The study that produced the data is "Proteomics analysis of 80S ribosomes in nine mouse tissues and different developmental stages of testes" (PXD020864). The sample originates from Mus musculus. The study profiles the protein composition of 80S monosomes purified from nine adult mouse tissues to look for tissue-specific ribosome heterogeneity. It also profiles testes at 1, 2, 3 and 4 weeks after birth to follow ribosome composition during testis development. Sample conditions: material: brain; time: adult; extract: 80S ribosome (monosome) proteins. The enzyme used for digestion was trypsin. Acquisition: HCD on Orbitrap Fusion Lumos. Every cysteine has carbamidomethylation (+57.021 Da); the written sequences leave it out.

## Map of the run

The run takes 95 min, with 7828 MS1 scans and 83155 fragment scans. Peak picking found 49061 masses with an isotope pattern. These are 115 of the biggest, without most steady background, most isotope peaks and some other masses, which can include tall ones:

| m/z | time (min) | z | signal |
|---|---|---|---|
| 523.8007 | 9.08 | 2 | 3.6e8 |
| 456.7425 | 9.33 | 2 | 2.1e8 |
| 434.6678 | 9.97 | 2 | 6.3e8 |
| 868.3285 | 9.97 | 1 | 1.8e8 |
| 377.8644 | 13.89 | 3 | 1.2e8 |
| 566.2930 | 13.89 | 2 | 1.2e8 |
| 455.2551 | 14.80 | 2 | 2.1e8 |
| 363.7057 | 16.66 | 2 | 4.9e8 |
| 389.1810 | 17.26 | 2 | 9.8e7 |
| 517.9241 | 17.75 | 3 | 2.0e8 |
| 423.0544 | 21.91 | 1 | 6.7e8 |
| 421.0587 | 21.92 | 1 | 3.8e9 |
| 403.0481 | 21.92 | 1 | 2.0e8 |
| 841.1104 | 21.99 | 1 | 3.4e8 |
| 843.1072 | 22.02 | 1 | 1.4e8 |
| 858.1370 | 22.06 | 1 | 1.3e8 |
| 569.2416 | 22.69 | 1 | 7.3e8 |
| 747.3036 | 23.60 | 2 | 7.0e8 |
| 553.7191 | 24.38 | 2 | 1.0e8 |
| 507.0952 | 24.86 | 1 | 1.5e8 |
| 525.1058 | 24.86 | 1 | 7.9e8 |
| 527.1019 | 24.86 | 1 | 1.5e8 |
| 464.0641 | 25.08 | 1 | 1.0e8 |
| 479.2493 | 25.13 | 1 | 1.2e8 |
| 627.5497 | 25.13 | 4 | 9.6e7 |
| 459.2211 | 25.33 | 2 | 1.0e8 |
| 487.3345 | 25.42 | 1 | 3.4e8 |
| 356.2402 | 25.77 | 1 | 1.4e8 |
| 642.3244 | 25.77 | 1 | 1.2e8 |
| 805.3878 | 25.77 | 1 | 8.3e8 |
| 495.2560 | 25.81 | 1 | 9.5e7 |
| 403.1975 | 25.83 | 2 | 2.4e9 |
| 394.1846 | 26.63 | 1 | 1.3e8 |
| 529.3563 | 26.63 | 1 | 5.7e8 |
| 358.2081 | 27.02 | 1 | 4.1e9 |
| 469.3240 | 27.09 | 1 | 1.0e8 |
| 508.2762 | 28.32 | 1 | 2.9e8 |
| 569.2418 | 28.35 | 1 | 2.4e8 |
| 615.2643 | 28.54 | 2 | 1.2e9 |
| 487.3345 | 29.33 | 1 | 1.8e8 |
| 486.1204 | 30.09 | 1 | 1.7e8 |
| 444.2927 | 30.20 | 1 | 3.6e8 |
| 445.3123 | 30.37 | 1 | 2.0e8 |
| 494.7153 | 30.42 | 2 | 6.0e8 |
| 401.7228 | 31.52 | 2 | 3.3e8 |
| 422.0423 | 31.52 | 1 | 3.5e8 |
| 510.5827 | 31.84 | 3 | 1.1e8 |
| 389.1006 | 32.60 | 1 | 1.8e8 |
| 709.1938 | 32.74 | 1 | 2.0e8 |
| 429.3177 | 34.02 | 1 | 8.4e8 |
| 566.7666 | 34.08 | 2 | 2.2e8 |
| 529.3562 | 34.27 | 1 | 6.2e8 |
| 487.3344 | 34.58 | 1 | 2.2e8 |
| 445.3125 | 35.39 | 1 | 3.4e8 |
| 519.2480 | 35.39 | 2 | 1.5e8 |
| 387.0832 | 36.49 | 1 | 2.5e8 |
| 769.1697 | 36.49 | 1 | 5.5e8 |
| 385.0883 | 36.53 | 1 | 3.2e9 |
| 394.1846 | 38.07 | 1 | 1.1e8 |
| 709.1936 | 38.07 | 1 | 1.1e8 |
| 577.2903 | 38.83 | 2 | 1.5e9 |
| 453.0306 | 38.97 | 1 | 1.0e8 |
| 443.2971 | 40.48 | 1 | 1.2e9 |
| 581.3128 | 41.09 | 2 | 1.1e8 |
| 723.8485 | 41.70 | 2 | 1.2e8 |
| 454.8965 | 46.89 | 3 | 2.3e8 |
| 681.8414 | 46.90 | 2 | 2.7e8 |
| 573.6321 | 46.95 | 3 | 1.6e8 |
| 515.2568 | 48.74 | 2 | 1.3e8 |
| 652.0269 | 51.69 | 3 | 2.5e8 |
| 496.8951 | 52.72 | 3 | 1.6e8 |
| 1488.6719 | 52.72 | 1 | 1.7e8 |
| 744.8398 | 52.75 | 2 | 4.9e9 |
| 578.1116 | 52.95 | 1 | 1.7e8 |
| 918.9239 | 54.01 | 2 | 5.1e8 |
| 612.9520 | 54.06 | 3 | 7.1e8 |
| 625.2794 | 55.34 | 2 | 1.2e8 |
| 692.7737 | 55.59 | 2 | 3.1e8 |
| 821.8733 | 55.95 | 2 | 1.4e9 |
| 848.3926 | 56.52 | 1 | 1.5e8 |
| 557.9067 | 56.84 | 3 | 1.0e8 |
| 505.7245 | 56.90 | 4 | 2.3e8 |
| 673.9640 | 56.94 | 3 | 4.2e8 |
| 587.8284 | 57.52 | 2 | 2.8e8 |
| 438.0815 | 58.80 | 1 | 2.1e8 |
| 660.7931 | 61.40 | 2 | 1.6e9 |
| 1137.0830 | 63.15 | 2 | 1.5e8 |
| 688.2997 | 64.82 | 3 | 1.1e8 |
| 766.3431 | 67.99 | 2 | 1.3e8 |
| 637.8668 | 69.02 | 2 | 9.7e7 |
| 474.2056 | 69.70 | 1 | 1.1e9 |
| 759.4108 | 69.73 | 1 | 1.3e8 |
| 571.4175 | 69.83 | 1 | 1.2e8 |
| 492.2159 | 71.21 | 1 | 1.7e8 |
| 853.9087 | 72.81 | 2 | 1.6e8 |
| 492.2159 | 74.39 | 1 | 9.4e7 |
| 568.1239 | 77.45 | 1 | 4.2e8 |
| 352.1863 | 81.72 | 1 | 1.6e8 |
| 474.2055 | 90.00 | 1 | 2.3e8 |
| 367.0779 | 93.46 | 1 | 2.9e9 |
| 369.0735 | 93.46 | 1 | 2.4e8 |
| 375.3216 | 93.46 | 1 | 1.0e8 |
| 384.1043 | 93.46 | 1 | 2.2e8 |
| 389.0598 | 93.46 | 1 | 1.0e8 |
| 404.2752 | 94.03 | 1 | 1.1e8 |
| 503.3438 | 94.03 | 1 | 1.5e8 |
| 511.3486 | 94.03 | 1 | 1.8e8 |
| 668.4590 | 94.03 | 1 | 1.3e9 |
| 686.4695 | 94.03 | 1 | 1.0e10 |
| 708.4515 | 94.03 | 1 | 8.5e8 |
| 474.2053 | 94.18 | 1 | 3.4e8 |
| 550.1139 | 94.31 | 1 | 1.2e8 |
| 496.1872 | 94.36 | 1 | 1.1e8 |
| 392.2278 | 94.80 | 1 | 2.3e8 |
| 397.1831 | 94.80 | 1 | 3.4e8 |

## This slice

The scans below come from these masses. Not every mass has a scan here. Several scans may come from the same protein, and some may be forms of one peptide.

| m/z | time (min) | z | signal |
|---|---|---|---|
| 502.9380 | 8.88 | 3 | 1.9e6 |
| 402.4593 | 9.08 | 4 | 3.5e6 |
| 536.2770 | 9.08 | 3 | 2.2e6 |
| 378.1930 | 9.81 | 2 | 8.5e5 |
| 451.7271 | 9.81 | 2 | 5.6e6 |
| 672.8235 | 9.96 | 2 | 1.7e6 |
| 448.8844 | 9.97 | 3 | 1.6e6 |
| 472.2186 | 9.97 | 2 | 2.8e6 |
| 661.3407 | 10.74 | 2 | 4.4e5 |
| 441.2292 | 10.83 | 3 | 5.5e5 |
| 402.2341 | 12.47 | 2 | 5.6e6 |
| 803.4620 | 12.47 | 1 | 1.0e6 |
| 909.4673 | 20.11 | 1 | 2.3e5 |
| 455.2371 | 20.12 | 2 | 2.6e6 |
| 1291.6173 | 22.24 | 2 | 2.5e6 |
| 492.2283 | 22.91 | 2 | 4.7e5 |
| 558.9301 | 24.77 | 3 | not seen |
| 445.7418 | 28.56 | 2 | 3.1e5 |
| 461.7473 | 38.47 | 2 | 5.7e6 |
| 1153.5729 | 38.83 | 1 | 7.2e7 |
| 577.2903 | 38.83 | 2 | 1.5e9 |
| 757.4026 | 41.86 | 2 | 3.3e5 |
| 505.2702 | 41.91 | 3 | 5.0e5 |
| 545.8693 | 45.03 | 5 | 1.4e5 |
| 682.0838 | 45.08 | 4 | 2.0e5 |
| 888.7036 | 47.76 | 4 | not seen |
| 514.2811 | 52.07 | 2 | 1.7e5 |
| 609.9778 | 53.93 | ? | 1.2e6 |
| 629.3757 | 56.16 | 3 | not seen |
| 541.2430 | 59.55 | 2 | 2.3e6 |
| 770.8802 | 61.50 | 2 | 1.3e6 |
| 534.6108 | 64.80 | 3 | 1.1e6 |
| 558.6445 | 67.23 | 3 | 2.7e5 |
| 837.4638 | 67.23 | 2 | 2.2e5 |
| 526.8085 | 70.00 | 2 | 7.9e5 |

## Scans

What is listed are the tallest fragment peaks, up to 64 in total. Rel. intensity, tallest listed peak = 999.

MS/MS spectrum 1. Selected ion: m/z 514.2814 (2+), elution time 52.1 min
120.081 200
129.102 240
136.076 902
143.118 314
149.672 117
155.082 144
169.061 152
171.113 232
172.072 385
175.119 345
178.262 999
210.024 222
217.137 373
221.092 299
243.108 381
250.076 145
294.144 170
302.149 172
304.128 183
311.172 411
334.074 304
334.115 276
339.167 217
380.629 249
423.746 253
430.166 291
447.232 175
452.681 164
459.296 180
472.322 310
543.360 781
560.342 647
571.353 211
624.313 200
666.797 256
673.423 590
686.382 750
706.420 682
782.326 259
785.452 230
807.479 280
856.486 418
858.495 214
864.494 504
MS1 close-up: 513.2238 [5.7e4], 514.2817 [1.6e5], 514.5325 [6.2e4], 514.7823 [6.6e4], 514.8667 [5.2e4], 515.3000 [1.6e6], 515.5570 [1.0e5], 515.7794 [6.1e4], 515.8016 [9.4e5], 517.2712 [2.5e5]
Peptide: YGTYAALLR
Certainty: 0.99
Lower-ranked matches: none found
From: PH and SEC7 domain-containing protein 1 (Psd, Q5DTT2)
Ion assignments: y1+ = 175.119, y4+ = 472.322, y5+ = 543.360, y6+ = 706.420, y7+ = 807.479, y8+ = 864.494, b2+ = 221.092, y8-H2O++ = 423.746, b3-H2O+ = 304.128, a3+ = 294.144, imm. Y = 136.076

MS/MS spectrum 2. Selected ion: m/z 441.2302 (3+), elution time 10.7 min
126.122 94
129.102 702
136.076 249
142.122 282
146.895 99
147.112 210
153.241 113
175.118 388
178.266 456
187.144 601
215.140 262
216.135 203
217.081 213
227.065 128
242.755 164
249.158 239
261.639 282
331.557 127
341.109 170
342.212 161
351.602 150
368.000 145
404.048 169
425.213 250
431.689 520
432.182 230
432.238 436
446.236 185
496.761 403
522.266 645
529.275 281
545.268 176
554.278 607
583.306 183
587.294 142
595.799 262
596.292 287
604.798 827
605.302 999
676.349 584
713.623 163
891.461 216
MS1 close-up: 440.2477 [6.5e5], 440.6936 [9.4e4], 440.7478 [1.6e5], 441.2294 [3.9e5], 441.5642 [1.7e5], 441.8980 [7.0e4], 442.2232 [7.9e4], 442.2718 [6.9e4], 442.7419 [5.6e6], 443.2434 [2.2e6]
Peptide: LTDTSKFTGSHK
Certainty: 0.99
Lower-ranked matches: none found
From: Tubulin polymerization-promoting protein (Tppp, Q7TQD2)
Ion assignments: y1+ = 147.112, y5+ = 529.275, y6+ = 676.349, y8+ = 891.461, y8++ = 446.236, y9++ = 496.761, y10++ = 554.278, y11++ = 604.798, b2+ = 215.140, y1-H2O+ = 129.102, y10-H2O++ = 545.268, y11-H2O++ = 595.799, y11-NH3++ = 596.292, a2+ = 187.144, y11++ isotope = 605.302

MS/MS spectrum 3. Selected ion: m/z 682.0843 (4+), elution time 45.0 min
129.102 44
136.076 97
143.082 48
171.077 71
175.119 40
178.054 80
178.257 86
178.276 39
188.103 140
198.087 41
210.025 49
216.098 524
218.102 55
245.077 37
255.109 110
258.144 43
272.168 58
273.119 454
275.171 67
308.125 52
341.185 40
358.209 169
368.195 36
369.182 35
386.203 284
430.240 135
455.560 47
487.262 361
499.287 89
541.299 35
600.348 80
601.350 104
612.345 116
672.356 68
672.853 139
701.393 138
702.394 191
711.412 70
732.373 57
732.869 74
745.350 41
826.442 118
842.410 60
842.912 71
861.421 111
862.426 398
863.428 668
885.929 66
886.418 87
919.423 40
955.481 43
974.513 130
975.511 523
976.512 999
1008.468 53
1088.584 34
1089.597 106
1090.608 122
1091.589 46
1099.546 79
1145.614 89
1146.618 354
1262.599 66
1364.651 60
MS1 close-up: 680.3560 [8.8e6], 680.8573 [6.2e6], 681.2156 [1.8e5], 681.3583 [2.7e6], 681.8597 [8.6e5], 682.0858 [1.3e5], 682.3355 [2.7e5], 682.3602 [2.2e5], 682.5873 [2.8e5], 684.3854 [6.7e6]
Peptide: AGRVDLVDESGYVPGYKHAGTYDQK
Certainty: 0.90
Lower-ranked matches: none found
From: Tubulin polymerization-promoting protein (Tppp, Q7TQD2)
Ion assignments: y2+ = 275.171, y8+ = 919.423, y12+ = 1364.651, y12+++ = 455.560, y13++ = 732.373, y15++ = 842.410, y16++ = 885.929, b6+ = 612.345, b7+ = 711.412, b8+ = 826.442, b9+ = 955.481, b11+ = 1099.546, b12+ = 1262.599, y1-H2O+ = 129.102, y2-NH3+ = 258.144, imm. Y = 136.076, y13++ isotope = 732.869, y15++ isotope = 842.912

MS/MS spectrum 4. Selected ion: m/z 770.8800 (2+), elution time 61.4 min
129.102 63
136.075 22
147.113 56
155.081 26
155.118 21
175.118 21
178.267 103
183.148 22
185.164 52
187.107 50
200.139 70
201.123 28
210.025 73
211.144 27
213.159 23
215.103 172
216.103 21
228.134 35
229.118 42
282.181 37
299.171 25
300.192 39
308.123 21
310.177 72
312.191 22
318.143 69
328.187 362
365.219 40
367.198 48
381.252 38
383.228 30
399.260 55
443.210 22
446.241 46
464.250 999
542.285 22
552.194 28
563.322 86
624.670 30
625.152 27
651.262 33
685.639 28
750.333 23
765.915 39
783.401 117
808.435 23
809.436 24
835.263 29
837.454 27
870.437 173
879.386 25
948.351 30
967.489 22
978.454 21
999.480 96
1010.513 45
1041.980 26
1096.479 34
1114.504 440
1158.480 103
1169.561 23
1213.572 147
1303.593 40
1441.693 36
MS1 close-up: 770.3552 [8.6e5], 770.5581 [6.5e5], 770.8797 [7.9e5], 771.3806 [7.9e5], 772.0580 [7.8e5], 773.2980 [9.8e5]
Peptide: VDLVDESGYVPGYK
Certainty: 0.99
Lower-ranked matches: none found
From: Tubulin polymerization-promoting protein (Tppp, Q7TQD2)
Ion assignments: y1+ = 147.113, y2+ = 310.177, y3+ = 367.198, y4+ = 464.250, y5+ = 563.322, y7+ = 783.401, y8+ = 870.437, y9+ = 999.480, y10+ = 1114.504, y11+ = 1213.572, y13+ = 1441.693, b2+ = 215.103, b3+ = 328.187, b5+ = 542.285, b9+ = 978.454, y1-H2O+ = 129.102, y4-H2O+ = 446.241, y10-H2O+ = 1096.479, a2+ = 187.107, a3+ = 300.192, internal PG = 155.081, internal LV-CO = 185.164, internal DL-CO = 201.123, internal LV = 213.159, internal DL = 229.118, internal SGY = 308.123, internal PGY = 318.143, imm. Y = 136.075

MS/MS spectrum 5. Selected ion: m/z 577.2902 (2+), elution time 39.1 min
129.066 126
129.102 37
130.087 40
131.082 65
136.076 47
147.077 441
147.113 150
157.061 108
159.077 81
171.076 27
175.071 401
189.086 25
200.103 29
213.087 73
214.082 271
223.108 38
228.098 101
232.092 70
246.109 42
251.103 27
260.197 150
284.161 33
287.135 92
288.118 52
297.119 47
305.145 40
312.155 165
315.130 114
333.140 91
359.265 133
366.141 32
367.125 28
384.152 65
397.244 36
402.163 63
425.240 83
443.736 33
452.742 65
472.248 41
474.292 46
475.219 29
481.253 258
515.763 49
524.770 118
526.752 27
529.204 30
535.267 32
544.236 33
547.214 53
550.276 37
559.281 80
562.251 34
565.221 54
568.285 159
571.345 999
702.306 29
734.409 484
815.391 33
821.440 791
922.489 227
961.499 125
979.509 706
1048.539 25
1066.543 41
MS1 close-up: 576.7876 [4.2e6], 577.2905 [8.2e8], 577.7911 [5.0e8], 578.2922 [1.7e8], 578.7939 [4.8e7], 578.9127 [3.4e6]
Peptide: SSGTSYPDVLK
Certainty: 0.99
Lower-ranked matches: none found
From: Serine protease 1 (PRSS1, P00760, Bos taurus), a common contaminant
Ion assignments: y1+ = 147.113, y2+ = 260.197, y3+ = 359.265, y4+ = 474.292, y5+ = 571.345, y6+ = 734.409, y7+ = 821.440, y8+ = 922.489, y9+ = 979.509, y10+ = 1066.543, b2+ = 175.071, b3+ = 232.092, b4+ = 333.140, y1-H2O+ = 129.102, y1-NH3+ = 130.087, y8-H2O++ = 452.742, y9-H2O+ = 961.499, y9-H2O++ = 481.253, y10-H2O+ = 1048.539, y10-H2O++ = 524.770, b2-H2O+ = 157.061, b3-H2O+ = 214.082, b4-H2O+ = 315.130, b5-H2O+ = 402.163, b6-H2O+ = 565.221, a2+ = 147.077, a4+ = 305.145, prec-H2O++ = 568.285, internal GT-CO = 131.082, internal GT = 159.077, internal TS-H2O = 171.076, internal TS = 189.086, internal PD = 213.087, internal SY-CO = 223.108, internal SGT-H2O = 228.098, internal SGT = 246.109, internal SY = 251.103, internal PDV = 312.155, internal PDVL = 425.240, internal YPDV = 475.219, imm. Y = 136.076

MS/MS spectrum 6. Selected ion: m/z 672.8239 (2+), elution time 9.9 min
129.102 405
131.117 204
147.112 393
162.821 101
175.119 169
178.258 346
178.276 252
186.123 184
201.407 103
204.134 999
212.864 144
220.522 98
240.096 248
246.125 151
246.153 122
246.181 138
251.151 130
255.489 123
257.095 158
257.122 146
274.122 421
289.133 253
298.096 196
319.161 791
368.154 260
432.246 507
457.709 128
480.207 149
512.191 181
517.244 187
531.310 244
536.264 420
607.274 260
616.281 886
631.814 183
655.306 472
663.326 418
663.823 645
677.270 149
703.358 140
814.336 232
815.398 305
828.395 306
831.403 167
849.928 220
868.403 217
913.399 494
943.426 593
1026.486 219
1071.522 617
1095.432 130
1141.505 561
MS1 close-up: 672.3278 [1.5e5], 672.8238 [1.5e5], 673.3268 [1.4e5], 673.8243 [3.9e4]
Peptide: LCKDCHVIDGK
Certainty: 0.99
Lower-ranked matches: none found
From: Tubulin polymerization-promoting protein (Tppp, Q7TQD2)
Ion assignments: y1+ = 147.112, y2+ = 204.134, y3+ = 319.161, y4+ = 432.246, y5+ = 531.310, y7+ = 828.395, y8+ = 943.426, y9+ = 1071.522, y9++ = 536.264, y10++ = 616.281, b2+ = 274.122, b4+ = 517.244, b5+ = 677.270, b6+ = 814.336, b7+ = 913.399, b8+ = 1026.486, b9+ = 1141.505, y1-H2O+ = 129.102, y2-H2O+ = 186.123, y10-H2O++ = 607.274, a2+ = 246.125, prec-H2O++ = 663.823, internal CK = 289.133, internal CH = 298.096, internal DCHV = 512.191

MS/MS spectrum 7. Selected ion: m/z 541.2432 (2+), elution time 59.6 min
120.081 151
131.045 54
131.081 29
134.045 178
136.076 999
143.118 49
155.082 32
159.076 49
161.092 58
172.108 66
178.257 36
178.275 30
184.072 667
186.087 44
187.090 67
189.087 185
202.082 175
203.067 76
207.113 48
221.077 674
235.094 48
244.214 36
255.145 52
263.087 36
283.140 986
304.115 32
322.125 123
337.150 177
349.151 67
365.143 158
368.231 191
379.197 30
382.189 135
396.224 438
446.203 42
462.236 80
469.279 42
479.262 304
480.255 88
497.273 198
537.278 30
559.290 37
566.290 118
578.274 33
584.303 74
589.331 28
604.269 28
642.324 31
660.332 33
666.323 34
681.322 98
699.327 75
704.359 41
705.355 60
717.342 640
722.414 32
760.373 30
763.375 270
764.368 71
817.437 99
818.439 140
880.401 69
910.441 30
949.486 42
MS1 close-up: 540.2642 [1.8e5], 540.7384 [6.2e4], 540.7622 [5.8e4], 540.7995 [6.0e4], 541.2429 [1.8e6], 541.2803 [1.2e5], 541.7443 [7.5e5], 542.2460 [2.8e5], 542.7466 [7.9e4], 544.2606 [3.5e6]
Peptide: no peptide assigned

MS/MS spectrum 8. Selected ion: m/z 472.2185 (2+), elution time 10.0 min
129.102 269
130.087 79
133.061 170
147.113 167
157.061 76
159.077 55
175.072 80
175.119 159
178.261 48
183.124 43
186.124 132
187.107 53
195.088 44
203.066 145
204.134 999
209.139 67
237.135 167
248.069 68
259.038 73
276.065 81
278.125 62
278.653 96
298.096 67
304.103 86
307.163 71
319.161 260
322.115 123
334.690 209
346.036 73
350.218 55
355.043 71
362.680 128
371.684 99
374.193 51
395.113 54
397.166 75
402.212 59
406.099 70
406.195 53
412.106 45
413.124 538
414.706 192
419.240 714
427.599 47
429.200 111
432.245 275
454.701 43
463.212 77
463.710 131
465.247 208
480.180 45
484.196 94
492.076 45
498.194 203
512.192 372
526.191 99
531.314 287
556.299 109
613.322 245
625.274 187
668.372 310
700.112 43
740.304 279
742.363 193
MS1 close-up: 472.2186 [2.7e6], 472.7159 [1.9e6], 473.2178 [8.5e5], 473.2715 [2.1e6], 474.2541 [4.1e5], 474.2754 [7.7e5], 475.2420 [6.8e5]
Against scan 6, the neutral mass is about 401.21 Da lighter. Shared peaks include scan 6's y1+, y2+, y3+, y4+ and y5+. Shifted by that mass: scan 6's b5+ to 276.065 (b2+ here), b6+ to 413.124 (b3+ here), b7+ to 512.192 (b4+ here), b8+ to 625.274 (b5+ here), b9+ to 740.304 (b6+ here).
Peptide: DCHVIDGK
Certainty: 0.99
Lower-ranked matches: none found
From: Tubulin polymerization-promoting protein (Tppp, Q7TQD2)
Ion assignments: y1+ = 147.113, y2+ = 204.134, y3+ = 319.161, y4+ = 432.245, y5+ = 531.314, y6+ = 668.372, y6++ = 334.690, y7++ = 414.706, b2+ = 276.065, b3+ = 413.124, b4+ = 512.192, b5+ = 625.274, b6+ = 740.304, y1-H2O+ = 129.102, y1-NH3+ = 130.087, y2-H2O+ = 186.124, y2-NH3+ = 187.107, y7-NH3++ = 406.195, b3-H2O+ = 395.113, a2+ = 248.069, a4+ = 484.196, prec-H2O++ = 463.212, prec-NH3++ = 463.710, internal HV-CO = 209.139, internal HV = 237.135, internal CH = 298.096, internal HVI = 350.218, internal CHV = 397.166, internal HVID = 465.247
Probably co-isolated: SDEGHPFR [z=2] - y1+ = 175.119, b2+ = 203.066, y3+ = 419.240, b5+ = 526.191, y4+ = 556.299, y5+ = 613.322, y6+ = 742.363

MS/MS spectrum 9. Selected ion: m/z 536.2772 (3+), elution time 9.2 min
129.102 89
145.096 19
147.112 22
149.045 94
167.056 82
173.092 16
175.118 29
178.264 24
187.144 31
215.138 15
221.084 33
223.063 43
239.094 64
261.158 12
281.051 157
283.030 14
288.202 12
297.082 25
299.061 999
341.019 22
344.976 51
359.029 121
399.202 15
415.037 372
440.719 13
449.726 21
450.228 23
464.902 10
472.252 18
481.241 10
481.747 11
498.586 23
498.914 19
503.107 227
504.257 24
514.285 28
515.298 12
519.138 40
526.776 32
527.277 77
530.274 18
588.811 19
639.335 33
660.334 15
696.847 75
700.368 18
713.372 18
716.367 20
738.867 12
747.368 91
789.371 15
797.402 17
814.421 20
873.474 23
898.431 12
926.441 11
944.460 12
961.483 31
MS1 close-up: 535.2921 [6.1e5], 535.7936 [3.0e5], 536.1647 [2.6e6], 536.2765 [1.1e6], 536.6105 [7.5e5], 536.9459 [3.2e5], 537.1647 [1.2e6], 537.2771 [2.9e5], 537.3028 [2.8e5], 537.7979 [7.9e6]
Compared with scan 2, the neutral mass is about 285.14 Da heavier. Shared peaks include scan 2's b2+. Moved by the same mass, divided by the ion's charge: that scan's y5+ to 814.421 (y7+ here), y6+ to 961.483 (y8+ here), y8++ to 588.811 (y10++ here), y9++ to 639.335 (y11++ here), y10++ to 696.847 (y12++ here).
Peptide: LTDTSKFTGSHKER
Certainty: 0.90
Lower-ranked matches: none found
From: Tubulin polymerization-promoting protein (Tppp, Q7TQD2)
Ion assignments: y1+ = 175.118, y6+ = 713.372, y7+ = 814.421, y8+ = 961.483, y8++ = 481.241, y10++ = 588.811, y11++ = 639.335, y12++ = 696.847, y12+++ = 464.902, y13++ = 747.368, y13+++ = 498.586, b2+ = 215.138, y7-NH3+ = 797.402, y7-NH3++ = 399.202, y8-NH3+ = 944.460, y13-NH3++ = 738.867, a2+ = 187.144, prec-H2O+++ = 530.274, y8++ isotope = 481.747

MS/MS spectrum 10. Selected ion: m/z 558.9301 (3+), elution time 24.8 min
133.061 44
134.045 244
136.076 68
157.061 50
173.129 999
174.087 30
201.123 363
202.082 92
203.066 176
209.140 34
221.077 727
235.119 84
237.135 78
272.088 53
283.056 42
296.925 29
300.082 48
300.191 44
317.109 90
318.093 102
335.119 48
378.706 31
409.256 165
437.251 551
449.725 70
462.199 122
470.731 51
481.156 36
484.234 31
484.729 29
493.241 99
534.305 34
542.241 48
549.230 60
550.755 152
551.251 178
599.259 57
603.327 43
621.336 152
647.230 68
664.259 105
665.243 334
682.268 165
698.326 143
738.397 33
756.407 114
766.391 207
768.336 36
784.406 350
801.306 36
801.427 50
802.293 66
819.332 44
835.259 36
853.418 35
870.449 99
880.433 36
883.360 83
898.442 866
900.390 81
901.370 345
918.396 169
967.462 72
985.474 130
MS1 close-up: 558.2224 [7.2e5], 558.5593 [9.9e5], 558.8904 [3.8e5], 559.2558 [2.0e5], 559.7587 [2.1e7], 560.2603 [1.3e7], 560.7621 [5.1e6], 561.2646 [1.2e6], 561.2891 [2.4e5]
Peptide: SIVHPSYNSNTLNND
Certainty: 0.99
Lower-ranked matches: none found
From: Serine protease 1 (PRSS1, P00760, Bos taurus), a common contaminant
Ion assignments: y1+ = 134.045, b2+ = 201.123, b3+ = 300.191, b4+ = 437.251, b5+ = 534.305, b6+ = 621.336, b7+ = 784.406, b8+ = 898.442, b8++ = 449.725, b9+ = 985.474, b9++ = 493.241, b6-H2O+ = 603.327, b7-H2O+ = 766.391, b8-H2O+ = 880.433, b9-H2O+ = 967.462, b9-H2O++ = 484.234, b9-NH3++ = 484.729, a2+ = 173.129, a4+ = 409.256, a7+ = 756.407, a8+ = 870.449, internal NS-CO = 174.087, internal NS = 202.082, internal VH-CO = 209.140, internal HP = 235.119, internal VH = 237.135, internal PSYN = 462.199, internal PSYNS = 549.230, imm. Y = 136.076

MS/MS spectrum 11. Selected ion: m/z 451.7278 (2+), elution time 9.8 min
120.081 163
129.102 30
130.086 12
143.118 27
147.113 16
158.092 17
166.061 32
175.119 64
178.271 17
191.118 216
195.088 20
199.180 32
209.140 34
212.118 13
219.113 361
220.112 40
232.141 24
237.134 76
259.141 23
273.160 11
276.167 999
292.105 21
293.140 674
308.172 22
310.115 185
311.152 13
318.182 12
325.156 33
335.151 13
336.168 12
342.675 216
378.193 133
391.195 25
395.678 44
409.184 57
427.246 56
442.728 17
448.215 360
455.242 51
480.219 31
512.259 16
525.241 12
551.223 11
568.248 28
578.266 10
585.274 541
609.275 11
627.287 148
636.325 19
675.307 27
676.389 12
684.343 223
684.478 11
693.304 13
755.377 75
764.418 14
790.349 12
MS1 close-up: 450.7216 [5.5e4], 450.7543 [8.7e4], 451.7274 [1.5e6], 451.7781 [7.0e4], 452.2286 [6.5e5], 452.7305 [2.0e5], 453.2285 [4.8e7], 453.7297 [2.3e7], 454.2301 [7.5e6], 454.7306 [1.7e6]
Peptide: FAVHGDTR
Certainty: 0.99
Lower-ranked matches: none found
From: Tubulin polymerization-promoting protein (Tppp, Q7TQD2)
Ion assignments: y1+ = 175.119, y2+ = 276.167, y3+ = 391.195, y4+ = 448.215, y5+ = 585.274, y5++ = 293.140, y6+ = 684.343, y6++ = 342.675, y7+ = 755.377, y7++ = 378.193, b2+ = 219.113, b3+ = 318.182, b4+ = 455.242, b5+ = 512.259, b6+ = 627.287, y1-NH3+ = 158.092, y2-NH3+ = 259.141, y5-NH3+ = 568.248, b6-H2O+ = 609.275, a2+ = 191.118, a4+ = 427.246, internal HG = 195.088, internal VH-CO = 209.140, internal VH = 237.134, internal AVH = 308.172, internal HGD = 310.115, internal VHGD = 409.184, imm. F = 120.081

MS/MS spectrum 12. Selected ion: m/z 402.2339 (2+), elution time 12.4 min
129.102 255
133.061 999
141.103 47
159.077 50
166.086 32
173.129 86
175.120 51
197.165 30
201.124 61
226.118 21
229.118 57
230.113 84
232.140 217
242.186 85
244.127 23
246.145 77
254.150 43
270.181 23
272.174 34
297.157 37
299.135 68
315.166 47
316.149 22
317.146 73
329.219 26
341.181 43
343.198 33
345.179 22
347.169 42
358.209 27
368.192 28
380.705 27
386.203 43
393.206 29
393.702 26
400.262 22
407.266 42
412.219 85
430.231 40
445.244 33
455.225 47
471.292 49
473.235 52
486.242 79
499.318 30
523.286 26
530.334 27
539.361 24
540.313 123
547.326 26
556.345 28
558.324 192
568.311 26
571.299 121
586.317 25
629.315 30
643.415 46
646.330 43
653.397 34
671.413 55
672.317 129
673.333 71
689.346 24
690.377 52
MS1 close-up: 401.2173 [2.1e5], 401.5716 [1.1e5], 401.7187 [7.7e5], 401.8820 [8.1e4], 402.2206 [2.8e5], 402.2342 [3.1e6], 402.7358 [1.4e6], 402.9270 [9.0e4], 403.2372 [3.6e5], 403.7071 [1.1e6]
Peptide: LKSAASLN
Certainty: 0.99
Lower-ranked matches: none found
From: Serine protease 1 (PRSS1, P00760, Bos taurus), a common contaminant
Ion assignments: y1+ = 133.061, y2+ = 246.145, y7+ = 690.377, b2+ = 242.186, b3+ = 329.219, b5+ = 471.292, b6+ = 558.324, b7+ = 671.413, y2-NH3+ = 229.118, y3-H2O+ = 315.166, y3-NH3+ = 316.149, y4-H2O+ = 386.203, b6-H2O+ = 540.313, b7-H2O+ = 653.397, a7+ = 643.415, internal SA = 159.077, internal SL-CO = 173.129, internal SL = 201.124, internal SAA = 230.113, internal SAAS = 317.146, internal AASL = 343.198, internal KSAA = 358.209

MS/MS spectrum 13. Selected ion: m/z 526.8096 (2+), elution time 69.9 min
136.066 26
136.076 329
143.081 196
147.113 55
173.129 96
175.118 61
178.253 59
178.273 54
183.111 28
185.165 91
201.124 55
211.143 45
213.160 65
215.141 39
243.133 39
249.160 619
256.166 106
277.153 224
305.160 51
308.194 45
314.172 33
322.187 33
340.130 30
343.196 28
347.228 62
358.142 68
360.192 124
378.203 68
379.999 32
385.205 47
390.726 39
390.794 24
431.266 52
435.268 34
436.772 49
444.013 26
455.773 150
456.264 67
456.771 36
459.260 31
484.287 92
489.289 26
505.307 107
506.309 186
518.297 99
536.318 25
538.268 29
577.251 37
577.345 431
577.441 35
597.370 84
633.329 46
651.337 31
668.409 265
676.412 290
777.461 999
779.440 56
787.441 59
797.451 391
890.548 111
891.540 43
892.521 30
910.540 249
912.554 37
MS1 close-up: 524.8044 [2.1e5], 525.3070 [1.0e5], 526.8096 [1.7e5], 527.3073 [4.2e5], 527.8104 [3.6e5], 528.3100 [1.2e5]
Peptide: [Carbamyl]-VLEALHSIK
Certainty: 0.80
Lower-ranked matches: none of these (0.20)
From: Carbonic anhydrase 2 (Ca2, P00920), if the peptide is right
Ion assignments: y1+ = 147.113, y3+ = 347.228, y4+ = 484.287, y5+ = 597.370, y6+ = 668.409, y7+ = 797.451, y8+ = 910.540, y8++ = 455.773, b1+ = 143.081, b2+ = 256.166, b3+ = 385.205, y7-H2O+ = 779.440, y8-H2O+ = 892.521, prec-NH3++ = 518.297, internal LEA = 314.172, internal ALH = 322.187

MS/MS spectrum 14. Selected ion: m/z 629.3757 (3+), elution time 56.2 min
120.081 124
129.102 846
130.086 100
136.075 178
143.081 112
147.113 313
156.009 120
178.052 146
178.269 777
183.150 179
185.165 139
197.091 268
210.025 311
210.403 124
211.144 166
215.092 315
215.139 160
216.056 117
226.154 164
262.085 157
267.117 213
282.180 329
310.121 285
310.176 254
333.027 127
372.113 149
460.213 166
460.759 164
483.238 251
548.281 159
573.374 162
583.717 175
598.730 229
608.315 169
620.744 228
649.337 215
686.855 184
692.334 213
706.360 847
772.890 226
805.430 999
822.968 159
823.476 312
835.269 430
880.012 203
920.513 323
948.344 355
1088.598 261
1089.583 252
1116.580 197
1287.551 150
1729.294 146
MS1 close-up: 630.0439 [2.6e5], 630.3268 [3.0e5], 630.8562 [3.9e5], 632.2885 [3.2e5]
Peptide: KLFLAPKPAPILESSFK
Certainty: 0.90
Lower-ranked matches: none found
From: AP-3 complex subunit beta-2 (Ap3b2, Q9JME5)
Ion assignments: y1+ = 147.113, y8+ = 920.513, y8++ = 460.759, y10+ = 1088.598, y15++ = 822.968, b5+ = 573.374, y1-H2O+ = 129.102, y1-NH3+ = 130.086, imm. F = 120.081, y15++ isotope = 823.476

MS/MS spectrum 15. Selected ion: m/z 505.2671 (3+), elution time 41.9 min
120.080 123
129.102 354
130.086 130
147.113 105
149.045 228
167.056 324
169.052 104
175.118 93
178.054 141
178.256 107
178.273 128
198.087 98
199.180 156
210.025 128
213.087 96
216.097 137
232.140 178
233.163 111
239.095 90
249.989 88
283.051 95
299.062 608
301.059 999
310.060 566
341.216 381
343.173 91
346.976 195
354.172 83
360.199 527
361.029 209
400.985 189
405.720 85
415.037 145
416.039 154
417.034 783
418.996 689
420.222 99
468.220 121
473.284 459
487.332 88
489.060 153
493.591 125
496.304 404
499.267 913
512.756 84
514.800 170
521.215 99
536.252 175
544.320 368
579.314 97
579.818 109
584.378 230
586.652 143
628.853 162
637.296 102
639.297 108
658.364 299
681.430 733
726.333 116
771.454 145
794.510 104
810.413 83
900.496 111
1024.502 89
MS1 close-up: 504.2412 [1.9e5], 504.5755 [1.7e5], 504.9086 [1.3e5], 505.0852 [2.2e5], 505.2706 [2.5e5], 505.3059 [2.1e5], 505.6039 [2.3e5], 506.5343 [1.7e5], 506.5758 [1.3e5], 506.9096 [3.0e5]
Peptide: QEVEKELNALQGR
Certainty: 0.90
Lower-ranked matches: none found
From: Neuronal pentraxin receptor (Nptxr, Q99J85)
Ion assignments: y1+ = 175.118, y2+ = 232.140, y3+ = 360.199, y4+ = 473.284, y5+ = 544.320, y6+ = 658.364, y7+ = 771.454, y8+ = 900.496, y9++ = 514.800, y10++ = 579.314, y11++ = 628.853, y3-NH3+ = 343.173, b6-NH3+ = 726.333, b9-NH3+ = 1024.502, b9-NH3++ = 512.756, prec-H2O+++ = 499.267, y10++ isotope = 579.818

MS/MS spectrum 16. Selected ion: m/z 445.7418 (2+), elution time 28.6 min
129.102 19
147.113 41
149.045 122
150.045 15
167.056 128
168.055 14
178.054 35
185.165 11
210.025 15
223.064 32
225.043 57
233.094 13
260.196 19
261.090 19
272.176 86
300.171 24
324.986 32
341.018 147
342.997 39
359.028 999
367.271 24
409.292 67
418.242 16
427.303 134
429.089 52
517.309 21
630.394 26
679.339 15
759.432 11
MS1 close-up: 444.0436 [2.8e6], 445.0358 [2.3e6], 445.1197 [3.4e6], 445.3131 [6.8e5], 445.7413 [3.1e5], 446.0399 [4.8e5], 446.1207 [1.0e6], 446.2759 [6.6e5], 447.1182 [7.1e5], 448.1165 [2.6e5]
Peptide: MELVAATR
Certainty: 0.90
Lower-ranked matches: none found
From: Protein tweety homolog 1 (Ttyh1, Q9D3A9)
Ion assignments: y4+ = 418.242, y5+ = 517.309, y6+ = 630.394, y7+ = 759.432, b2+ = 261.090, a2+ = 233.094

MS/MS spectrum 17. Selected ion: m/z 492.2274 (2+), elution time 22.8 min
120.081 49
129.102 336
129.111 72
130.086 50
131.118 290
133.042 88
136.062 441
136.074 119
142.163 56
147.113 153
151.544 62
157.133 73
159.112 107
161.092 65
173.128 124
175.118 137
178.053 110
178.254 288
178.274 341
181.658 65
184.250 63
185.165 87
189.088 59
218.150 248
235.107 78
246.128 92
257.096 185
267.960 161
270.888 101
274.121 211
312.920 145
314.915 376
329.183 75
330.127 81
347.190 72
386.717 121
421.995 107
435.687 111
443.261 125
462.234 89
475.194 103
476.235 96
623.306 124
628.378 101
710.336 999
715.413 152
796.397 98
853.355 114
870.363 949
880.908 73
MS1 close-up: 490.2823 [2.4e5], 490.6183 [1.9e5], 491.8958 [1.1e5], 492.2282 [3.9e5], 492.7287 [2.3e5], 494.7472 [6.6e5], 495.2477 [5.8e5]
Peptide: ICSFEEAK
Certainty: 0.99
Lower-ranked matches: none found
From: Serine/threonine-protein phosphatase 2B catalytic subunit beta isoform (Ppp3cb, P48453)
Ion assignments: y1+ = 147.113, y2+ = 218.150, y3+ = 347.190, y4+ = 476.235, y5+ = 623.306, y6+ = 710.336, y7+ = 870.363, y7++ = 435.687, b2+ = 274.121, y1-H2O+ = 129.102, y1-NH3+ = 130.086, y3-H2O+ = 329.183, a2+ = 246.128, internal EEA = 330.127, imm. F = 120.081, imm. C(cam) = 133.042

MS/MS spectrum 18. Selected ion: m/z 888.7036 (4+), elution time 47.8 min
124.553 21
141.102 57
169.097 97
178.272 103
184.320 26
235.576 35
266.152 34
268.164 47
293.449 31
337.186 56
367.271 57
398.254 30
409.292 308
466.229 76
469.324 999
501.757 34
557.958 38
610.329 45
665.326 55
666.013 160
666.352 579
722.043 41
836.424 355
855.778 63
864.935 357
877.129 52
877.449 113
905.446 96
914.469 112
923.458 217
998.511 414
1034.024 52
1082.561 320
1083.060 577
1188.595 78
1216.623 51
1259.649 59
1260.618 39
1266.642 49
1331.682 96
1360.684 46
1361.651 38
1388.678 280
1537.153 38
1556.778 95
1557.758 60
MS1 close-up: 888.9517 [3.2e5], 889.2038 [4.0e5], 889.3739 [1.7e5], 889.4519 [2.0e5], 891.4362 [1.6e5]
Peptide: [Acetyl]-ATPARAPESPPAAEPAPAVGPAGDPCPPRQPQPVR
Certainty: 0.90
Lower-ranked matches: none found
From: Polymerase (RNA) II (DNA directed) polypeptide M (Polr2m, A0A3B2WBC6)
Ion assignments: y11+ = 1331.682, y11++ = 666.352, y15+++ = 557.958, y16++ = 864.935, y17++ = 914.469, y19++ = 998.511, y19+++ = 666.013, y20++ = 1034.024, y21++ = 1082.561, y21+++ = 722.043, y25++ = 1266.642, y26+++ = 877.129, b6+ = 610.329, b8+ = 836.424, b9+ = 923.458, b12+ = 1188.595, b13+ = 1259.649, b14+ = 1388.678, b16+ = 1556.778, y14-NH3+ = 1557.758, b9-H2O+ = 905.446, b10-H2O++ = 501.757, a14+ = 1360.684, internal PA-CO = 141.102, internal PA = 169.097, internal PPA = 266.152, internal PAV = 268.164, internal PPAA = 337.186, internal PPAAE = 466.229, y21++ isotope = 1083.060

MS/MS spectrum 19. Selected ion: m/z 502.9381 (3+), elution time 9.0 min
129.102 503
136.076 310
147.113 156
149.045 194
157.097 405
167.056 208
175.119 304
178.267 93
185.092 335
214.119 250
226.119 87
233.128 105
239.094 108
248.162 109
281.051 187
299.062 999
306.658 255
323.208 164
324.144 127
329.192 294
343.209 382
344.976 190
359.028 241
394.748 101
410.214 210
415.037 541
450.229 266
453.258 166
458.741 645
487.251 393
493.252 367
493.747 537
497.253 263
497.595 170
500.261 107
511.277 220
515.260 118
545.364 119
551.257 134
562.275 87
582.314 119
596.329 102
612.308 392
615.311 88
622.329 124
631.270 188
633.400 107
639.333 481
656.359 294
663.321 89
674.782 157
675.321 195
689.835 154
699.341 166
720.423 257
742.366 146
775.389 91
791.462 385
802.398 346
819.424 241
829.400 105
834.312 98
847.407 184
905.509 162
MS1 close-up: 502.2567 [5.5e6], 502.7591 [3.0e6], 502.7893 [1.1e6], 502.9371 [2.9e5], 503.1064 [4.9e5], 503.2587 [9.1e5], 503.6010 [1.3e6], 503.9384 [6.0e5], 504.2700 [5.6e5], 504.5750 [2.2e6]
Peptide: AANKTPPKSPGDPAR
Certainty: 0.90
Lower-ranked matches: none found
From: Tubulin polymerization-promoting protein (Tppp, Q7TQD2)
Ion assignments: y1+ = 175.119, y3+ = 343.209, y5+ = 515.260, y6+ = 612.308, y6++ = 306.658, y7+ = 699.341, y10++ = 511.277, y5-H2O+ = 497.253, b13-H2O++ = 622.329

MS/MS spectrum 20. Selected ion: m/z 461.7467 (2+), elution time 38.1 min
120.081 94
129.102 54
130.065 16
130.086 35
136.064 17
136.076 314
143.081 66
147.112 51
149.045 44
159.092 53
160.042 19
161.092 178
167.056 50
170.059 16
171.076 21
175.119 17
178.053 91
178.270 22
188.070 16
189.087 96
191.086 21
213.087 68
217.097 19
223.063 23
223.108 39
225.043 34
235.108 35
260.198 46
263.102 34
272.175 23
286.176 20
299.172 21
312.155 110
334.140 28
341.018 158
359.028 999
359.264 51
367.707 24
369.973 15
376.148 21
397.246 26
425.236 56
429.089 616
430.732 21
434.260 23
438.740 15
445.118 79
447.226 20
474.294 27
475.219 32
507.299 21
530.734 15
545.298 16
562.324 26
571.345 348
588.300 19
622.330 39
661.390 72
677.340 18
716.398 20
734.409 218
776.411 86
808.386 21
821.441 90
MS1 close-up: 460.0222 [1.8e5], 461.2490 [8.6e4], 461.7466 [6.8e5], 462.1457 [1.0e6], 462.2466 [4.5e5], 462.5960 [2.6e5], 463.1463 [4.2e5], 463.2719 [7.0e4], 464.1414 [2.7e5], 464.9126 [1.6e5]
Relative to scan 5, the neutral mass is about 231.09 Da lighter. Shared peaks include scan 5's y1+, y2+, y3+, y4+, y5+, y6+ and y7+.
Peptide: TSYPDVLK
Certainty: 0.99
Lower-ranked matches: none found
From: Serine protease 1 (PRSS1, P00760, Bos taurus), a common contaminant
Ion assignments: y1+ = 147.112, y2+ = 260.198, y3+ = 359.264, y4+ = 474.294, y5+ = 571.345, y5++ = 286.176, y6+ = 734.409, y6++ = 367.707, y7+ = 821.441, b2+ = 189.087, y1-H2O+ = 129.102, y1-NH3+ = 130.086, y6-H2O+ = 716.398, b2-H2O+ = 171.076, b3-H2O+ = 334.140, a2+ = 161.092, internal PDV = 312.155, internal YPD = 376.148, internal PDVL = 425.236, internal YPDV = 475.219, imm. Y = 136.076

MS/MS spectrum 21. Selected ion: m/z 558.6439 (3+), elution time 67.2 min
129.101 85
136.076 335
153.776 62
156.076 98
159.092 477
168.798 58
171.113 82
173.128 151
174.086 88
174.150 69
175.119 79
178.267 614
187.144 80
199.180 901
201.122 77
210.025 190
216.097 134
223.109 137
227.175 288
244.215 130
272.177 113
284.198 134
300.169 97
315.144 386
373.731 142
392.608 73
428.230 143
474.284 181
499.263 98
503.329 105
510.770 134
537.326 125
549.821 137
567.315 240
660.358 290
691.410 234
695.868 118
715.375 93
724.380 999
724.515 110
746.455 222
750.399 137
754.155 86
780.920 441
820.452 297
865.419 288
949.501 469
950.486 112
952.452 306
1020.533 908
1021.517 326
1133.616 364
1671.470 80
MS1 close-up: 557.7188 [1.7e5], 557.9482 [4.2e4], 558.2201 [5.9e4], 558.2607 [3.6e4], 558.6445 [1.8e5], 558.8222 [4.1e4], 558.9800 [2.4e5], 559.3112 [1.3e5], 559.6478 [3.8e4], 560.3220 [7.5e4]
Peptide: ILGAWLAEETSSLRK
Certainty: 0.99
Lower-ranked matches: none found
From: Neurochondrin (Ncdn, Q9Z0E0)
Ion assignments: y4+ = 503.329, y6+ = 691.410, y7+ = 820.452, y8+ = 949.501, y9+ = 1020.533, y9++ = 510.770, y10+ = 1133.616, y10++ = 567.315, y11++ = 660.358, y12++ = 695.868, y13++ = 724.380, y14++ = 780.920, b2+ = 227.175, b3+ = 284.198, y1-H2O+ = 129.101, y13-H2O++ = 715.375, a2+ = 199.180, internal LG = 171.113, internal SL-CO = 173.128, internal SL = 201.122, internal WL-CO = 272.177, internal WL = 300.169, internal GAW = 315.144, internal LGAW = 428.230, imm. W = 159.092
Probably co-isolated: YSDFEWLR [z=2] - y1+ = 175.119, y3+ = 474.284, y5+ = 750.399, y6+ = 865.419, y7+ = 952.452

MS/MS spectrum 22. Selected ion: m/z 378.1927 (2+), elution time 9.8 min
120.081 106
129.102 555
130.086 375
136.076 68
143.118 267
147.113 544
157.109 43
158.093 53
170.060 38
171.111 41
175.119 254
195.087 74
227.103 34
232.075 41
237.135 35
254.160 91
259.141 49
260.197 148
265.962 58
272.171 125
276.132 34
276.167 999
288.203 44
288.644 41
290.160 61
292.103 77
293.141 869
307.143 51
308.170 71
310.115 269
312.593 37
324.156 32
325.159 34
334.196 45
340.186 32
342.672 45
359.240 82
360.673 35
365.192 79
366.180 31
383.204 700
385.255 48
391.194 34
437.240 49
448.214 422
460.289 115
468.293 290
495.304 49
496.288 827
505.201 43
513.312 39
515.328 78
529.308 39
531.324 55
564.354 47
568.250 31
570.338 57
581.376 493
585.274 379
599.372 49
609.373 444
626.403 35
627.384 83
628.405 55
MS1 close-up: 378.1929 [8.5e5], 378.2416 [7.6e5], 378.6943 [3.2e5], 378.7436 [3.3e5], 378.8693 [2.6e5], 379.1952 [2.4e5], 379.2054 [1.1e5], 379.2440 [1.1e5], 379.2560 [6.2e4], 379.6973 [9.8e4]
Relative to scan 11, this peptide measures about 147.07 Da lighter. The two peak together, so the shorter may have broken off the longer in the ion source. Shared peaks include scan 11's y1+, y2+, y3+, y4+, y5+, y5++ and y6++. Moved by the same mass: scan 11's b3+ to 171.111 (b2+ here), b4+ to 308.170 (b3+ here), b5+ to 365.192 (b4+ here).
Peptide: AVHGDTR
Certainty: 0.99
Lower-ranked matches: none found
From: Tubulin polymerization-promoting protein (Tppp, Q7TQD2)
Ion assignments: y1+ = 175.119, y2+ = 276.167, y3+ = 391.194, y4+ = 448.214, y5+ = 585.274, y5++ = 293.141, y6++ = 342.672, b2+ = 171.111, b3+ = 308.170, b4+ = 365.192, y1-H2O+ = 157.109, y1-NH3+ = 158.093, y2-NH3+ = 259.141, y5-NH3+ = 568.250, b3-H2O+ = 290.160, a2+ = 143.118, internal HGD = 310.115

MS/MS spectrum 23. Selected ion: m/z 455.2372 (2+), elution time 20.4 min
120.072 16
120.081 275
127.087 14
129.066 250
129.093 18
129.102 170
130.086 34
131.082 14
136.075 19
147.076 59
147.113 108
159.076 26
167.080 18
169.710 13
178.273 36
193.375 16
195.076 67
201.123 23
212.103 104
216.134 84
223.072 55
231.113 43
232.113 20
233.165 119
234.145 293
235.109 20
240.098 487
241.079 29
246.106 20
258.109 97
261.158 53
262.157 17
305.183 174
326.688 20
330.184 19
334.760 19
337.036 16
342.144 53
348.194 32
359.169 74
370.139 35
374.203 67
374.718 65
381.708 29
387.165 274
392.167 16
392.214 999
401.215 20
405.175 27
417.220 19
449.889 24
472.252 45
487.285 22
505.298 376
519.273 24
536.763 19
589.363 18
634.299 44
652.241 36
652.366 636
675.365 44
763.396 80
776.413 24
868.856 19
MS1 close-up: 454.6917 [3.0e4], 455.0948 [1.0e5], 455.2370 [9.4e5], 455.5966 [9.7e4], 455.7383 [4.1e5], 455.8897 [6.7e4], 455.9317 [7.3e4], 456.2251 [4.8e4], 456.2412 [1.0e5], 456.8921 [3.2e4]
Peptide: EQFISASK
Certainty: 0.99
Lower-ranked matches: none found
From: Serine protease 1 (PRSS1, P00760, Bos taurus), a common contaminant
Ion assignments: y1+ = 147.113, y2+ = 234.145, y3+ = 305.183, y4+ = 392.214, y5+ = 505.298, y6+ = 652.366, y6++ = 326.688, b2+ = 258.109, b3+ = 405.175, y1-H2O+ = 129.102, y1-NH3+ = 130.086, y2-H2O+ = 216.134, y4-H2O+ = 374.203, y5-H2O+ = 487.285, y7-NH3+ = 763.396, y7-H2O++ = 381.708, b2-H2O+ = 240.098, b2-NH3+ = 241.079, b3-H2O+ = 387.165, internal SA-CO = 131.082, internal SA = 159.076, internal IS = 201.123, internal FI-CO = 233.165, internal SAS = 246.106, internal FI = 261.158, internal FIS-H2O = 330.184, internal FIS = 348.194, imm. F = 120.081

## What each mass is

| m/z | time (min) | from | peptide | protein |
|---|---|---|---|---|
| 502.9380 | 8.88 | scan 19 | AANKTPPKSPGDPAR | Tppp |
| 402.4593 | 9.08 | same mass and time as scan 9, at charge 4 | LTDTSKFTGSHKER | Tppp |
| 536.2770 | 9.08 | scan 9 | LTDTSKFTGSHKER | Tppp |
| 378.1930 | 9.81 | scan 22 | AVHGDTR | Tppp |
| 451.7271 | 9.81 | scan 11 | FAVHGDTR | Tppp |
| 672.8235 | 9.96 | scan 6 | LCKDCHVIDGK | Tppp |
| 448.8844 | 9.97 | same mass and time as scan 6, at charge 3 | LCKDCHVIDGK | Tppp |
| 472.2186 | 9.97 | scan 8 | DCHVIDGK | Tppp |
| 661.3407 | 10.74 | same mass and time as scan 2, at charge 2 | LTDTSKFTGSHK | Tppp |
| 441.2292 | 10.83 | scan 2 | LTDTSKFTGSHK | Tppp |
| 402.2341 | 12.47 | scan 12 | LKSAASLN | PRSS1 of Bos taurus, a contaminant |
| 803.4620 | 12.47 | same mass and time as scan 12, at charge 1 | LKSAASLN | PRSS1 of Bos taurus, a contaminant |
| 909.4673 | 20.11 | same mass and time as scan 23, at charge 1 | EQFISASK | PRSS1 of Bos taurus, a contaminant |
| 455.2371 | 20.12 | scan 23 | EQFISASK | PRSS1 of Bos taurus, a contaminant |
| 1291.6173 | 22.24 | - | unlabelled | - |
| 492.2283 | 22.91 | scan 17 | ICSFEEAK | Ppp3cb |
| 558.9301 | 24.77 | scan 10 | SIVHPSYNSNTLNND | PRSS1 of Bos taurus, a contaminant |
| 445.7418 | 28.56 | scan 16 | MELVAATR | Ttyh1 |
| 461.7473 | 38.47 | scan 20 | TSYPDVLK | PRSS1 of Bos taurus, a contaminant |
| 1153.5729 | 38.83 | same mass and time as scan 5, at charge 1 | SSGTSYPDVLK | PRSS1 of Bos taurus, a contaminant |
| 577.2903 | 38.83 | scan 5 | SSGTSYPDVLK | PRSS1 of Bos taurus, a contaminant |
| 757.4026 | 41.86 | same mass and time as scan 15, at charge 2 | QEVEKELNALQGR | Nptxr |
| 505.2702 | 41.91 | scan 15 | QEVEKELNALQGR | Nptxr |
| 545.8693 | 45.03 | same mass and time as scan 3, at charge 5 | AGRVDLVDESGYVPGYKHAGTYDQK | Tppp |
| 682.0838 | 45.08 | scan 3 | AGRVDLVDESGYVPGYKHAGTYDQK | Tppp |
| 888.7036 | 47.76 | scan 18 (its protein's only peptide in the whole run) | [Acetyl]-ATPARAPESPPAAEPAPAVGPAGDPCPPRQPQPVR | Polr2m (rests on one peptide) |
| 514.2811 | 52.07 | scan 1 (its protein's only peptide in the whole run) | YGTYAALLR | Psd (rests on one peptide) |
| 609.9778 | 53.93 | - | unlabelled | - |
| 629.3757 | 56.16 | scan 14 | KLFLAPKPAPILESSFK | Ap3b2 |
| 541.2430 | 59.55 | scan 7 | unlabelled | - |
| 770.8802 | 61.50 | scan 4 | VDLVDESGYVPGYK | Tppp |
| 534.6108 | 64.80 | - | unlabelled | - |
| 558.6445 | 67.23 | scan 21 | ILGAWLAEETSSLRK | Ncdn |
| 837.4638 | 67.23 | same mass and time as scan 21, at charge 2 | ILGAWLAEETSSLRK | Ncdn |
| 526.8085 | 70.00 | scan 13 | [Carbamyl]-VLEALHSIK (uncertain) | Ca2, if the peptide is right |

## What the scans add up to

- Scans 2, 3, 4, 6, 8, 9, 11, 19 and 22: 9 peptides of Tubulin polymerization-promoting protein (Tppp, Q7TQD2). These scans cover residues 11-25, 57-64, 78-88, 165-178 and 189-213 of its 218 residues.
- Scans 5, 10, 12, 20 and 23: 5 peptides of Serine protease 1 (PRSS1, P00760, Bos taurus), a common contaminant. These scans cover residues 85-107, 113-120 and 149-159 of its 246 residues.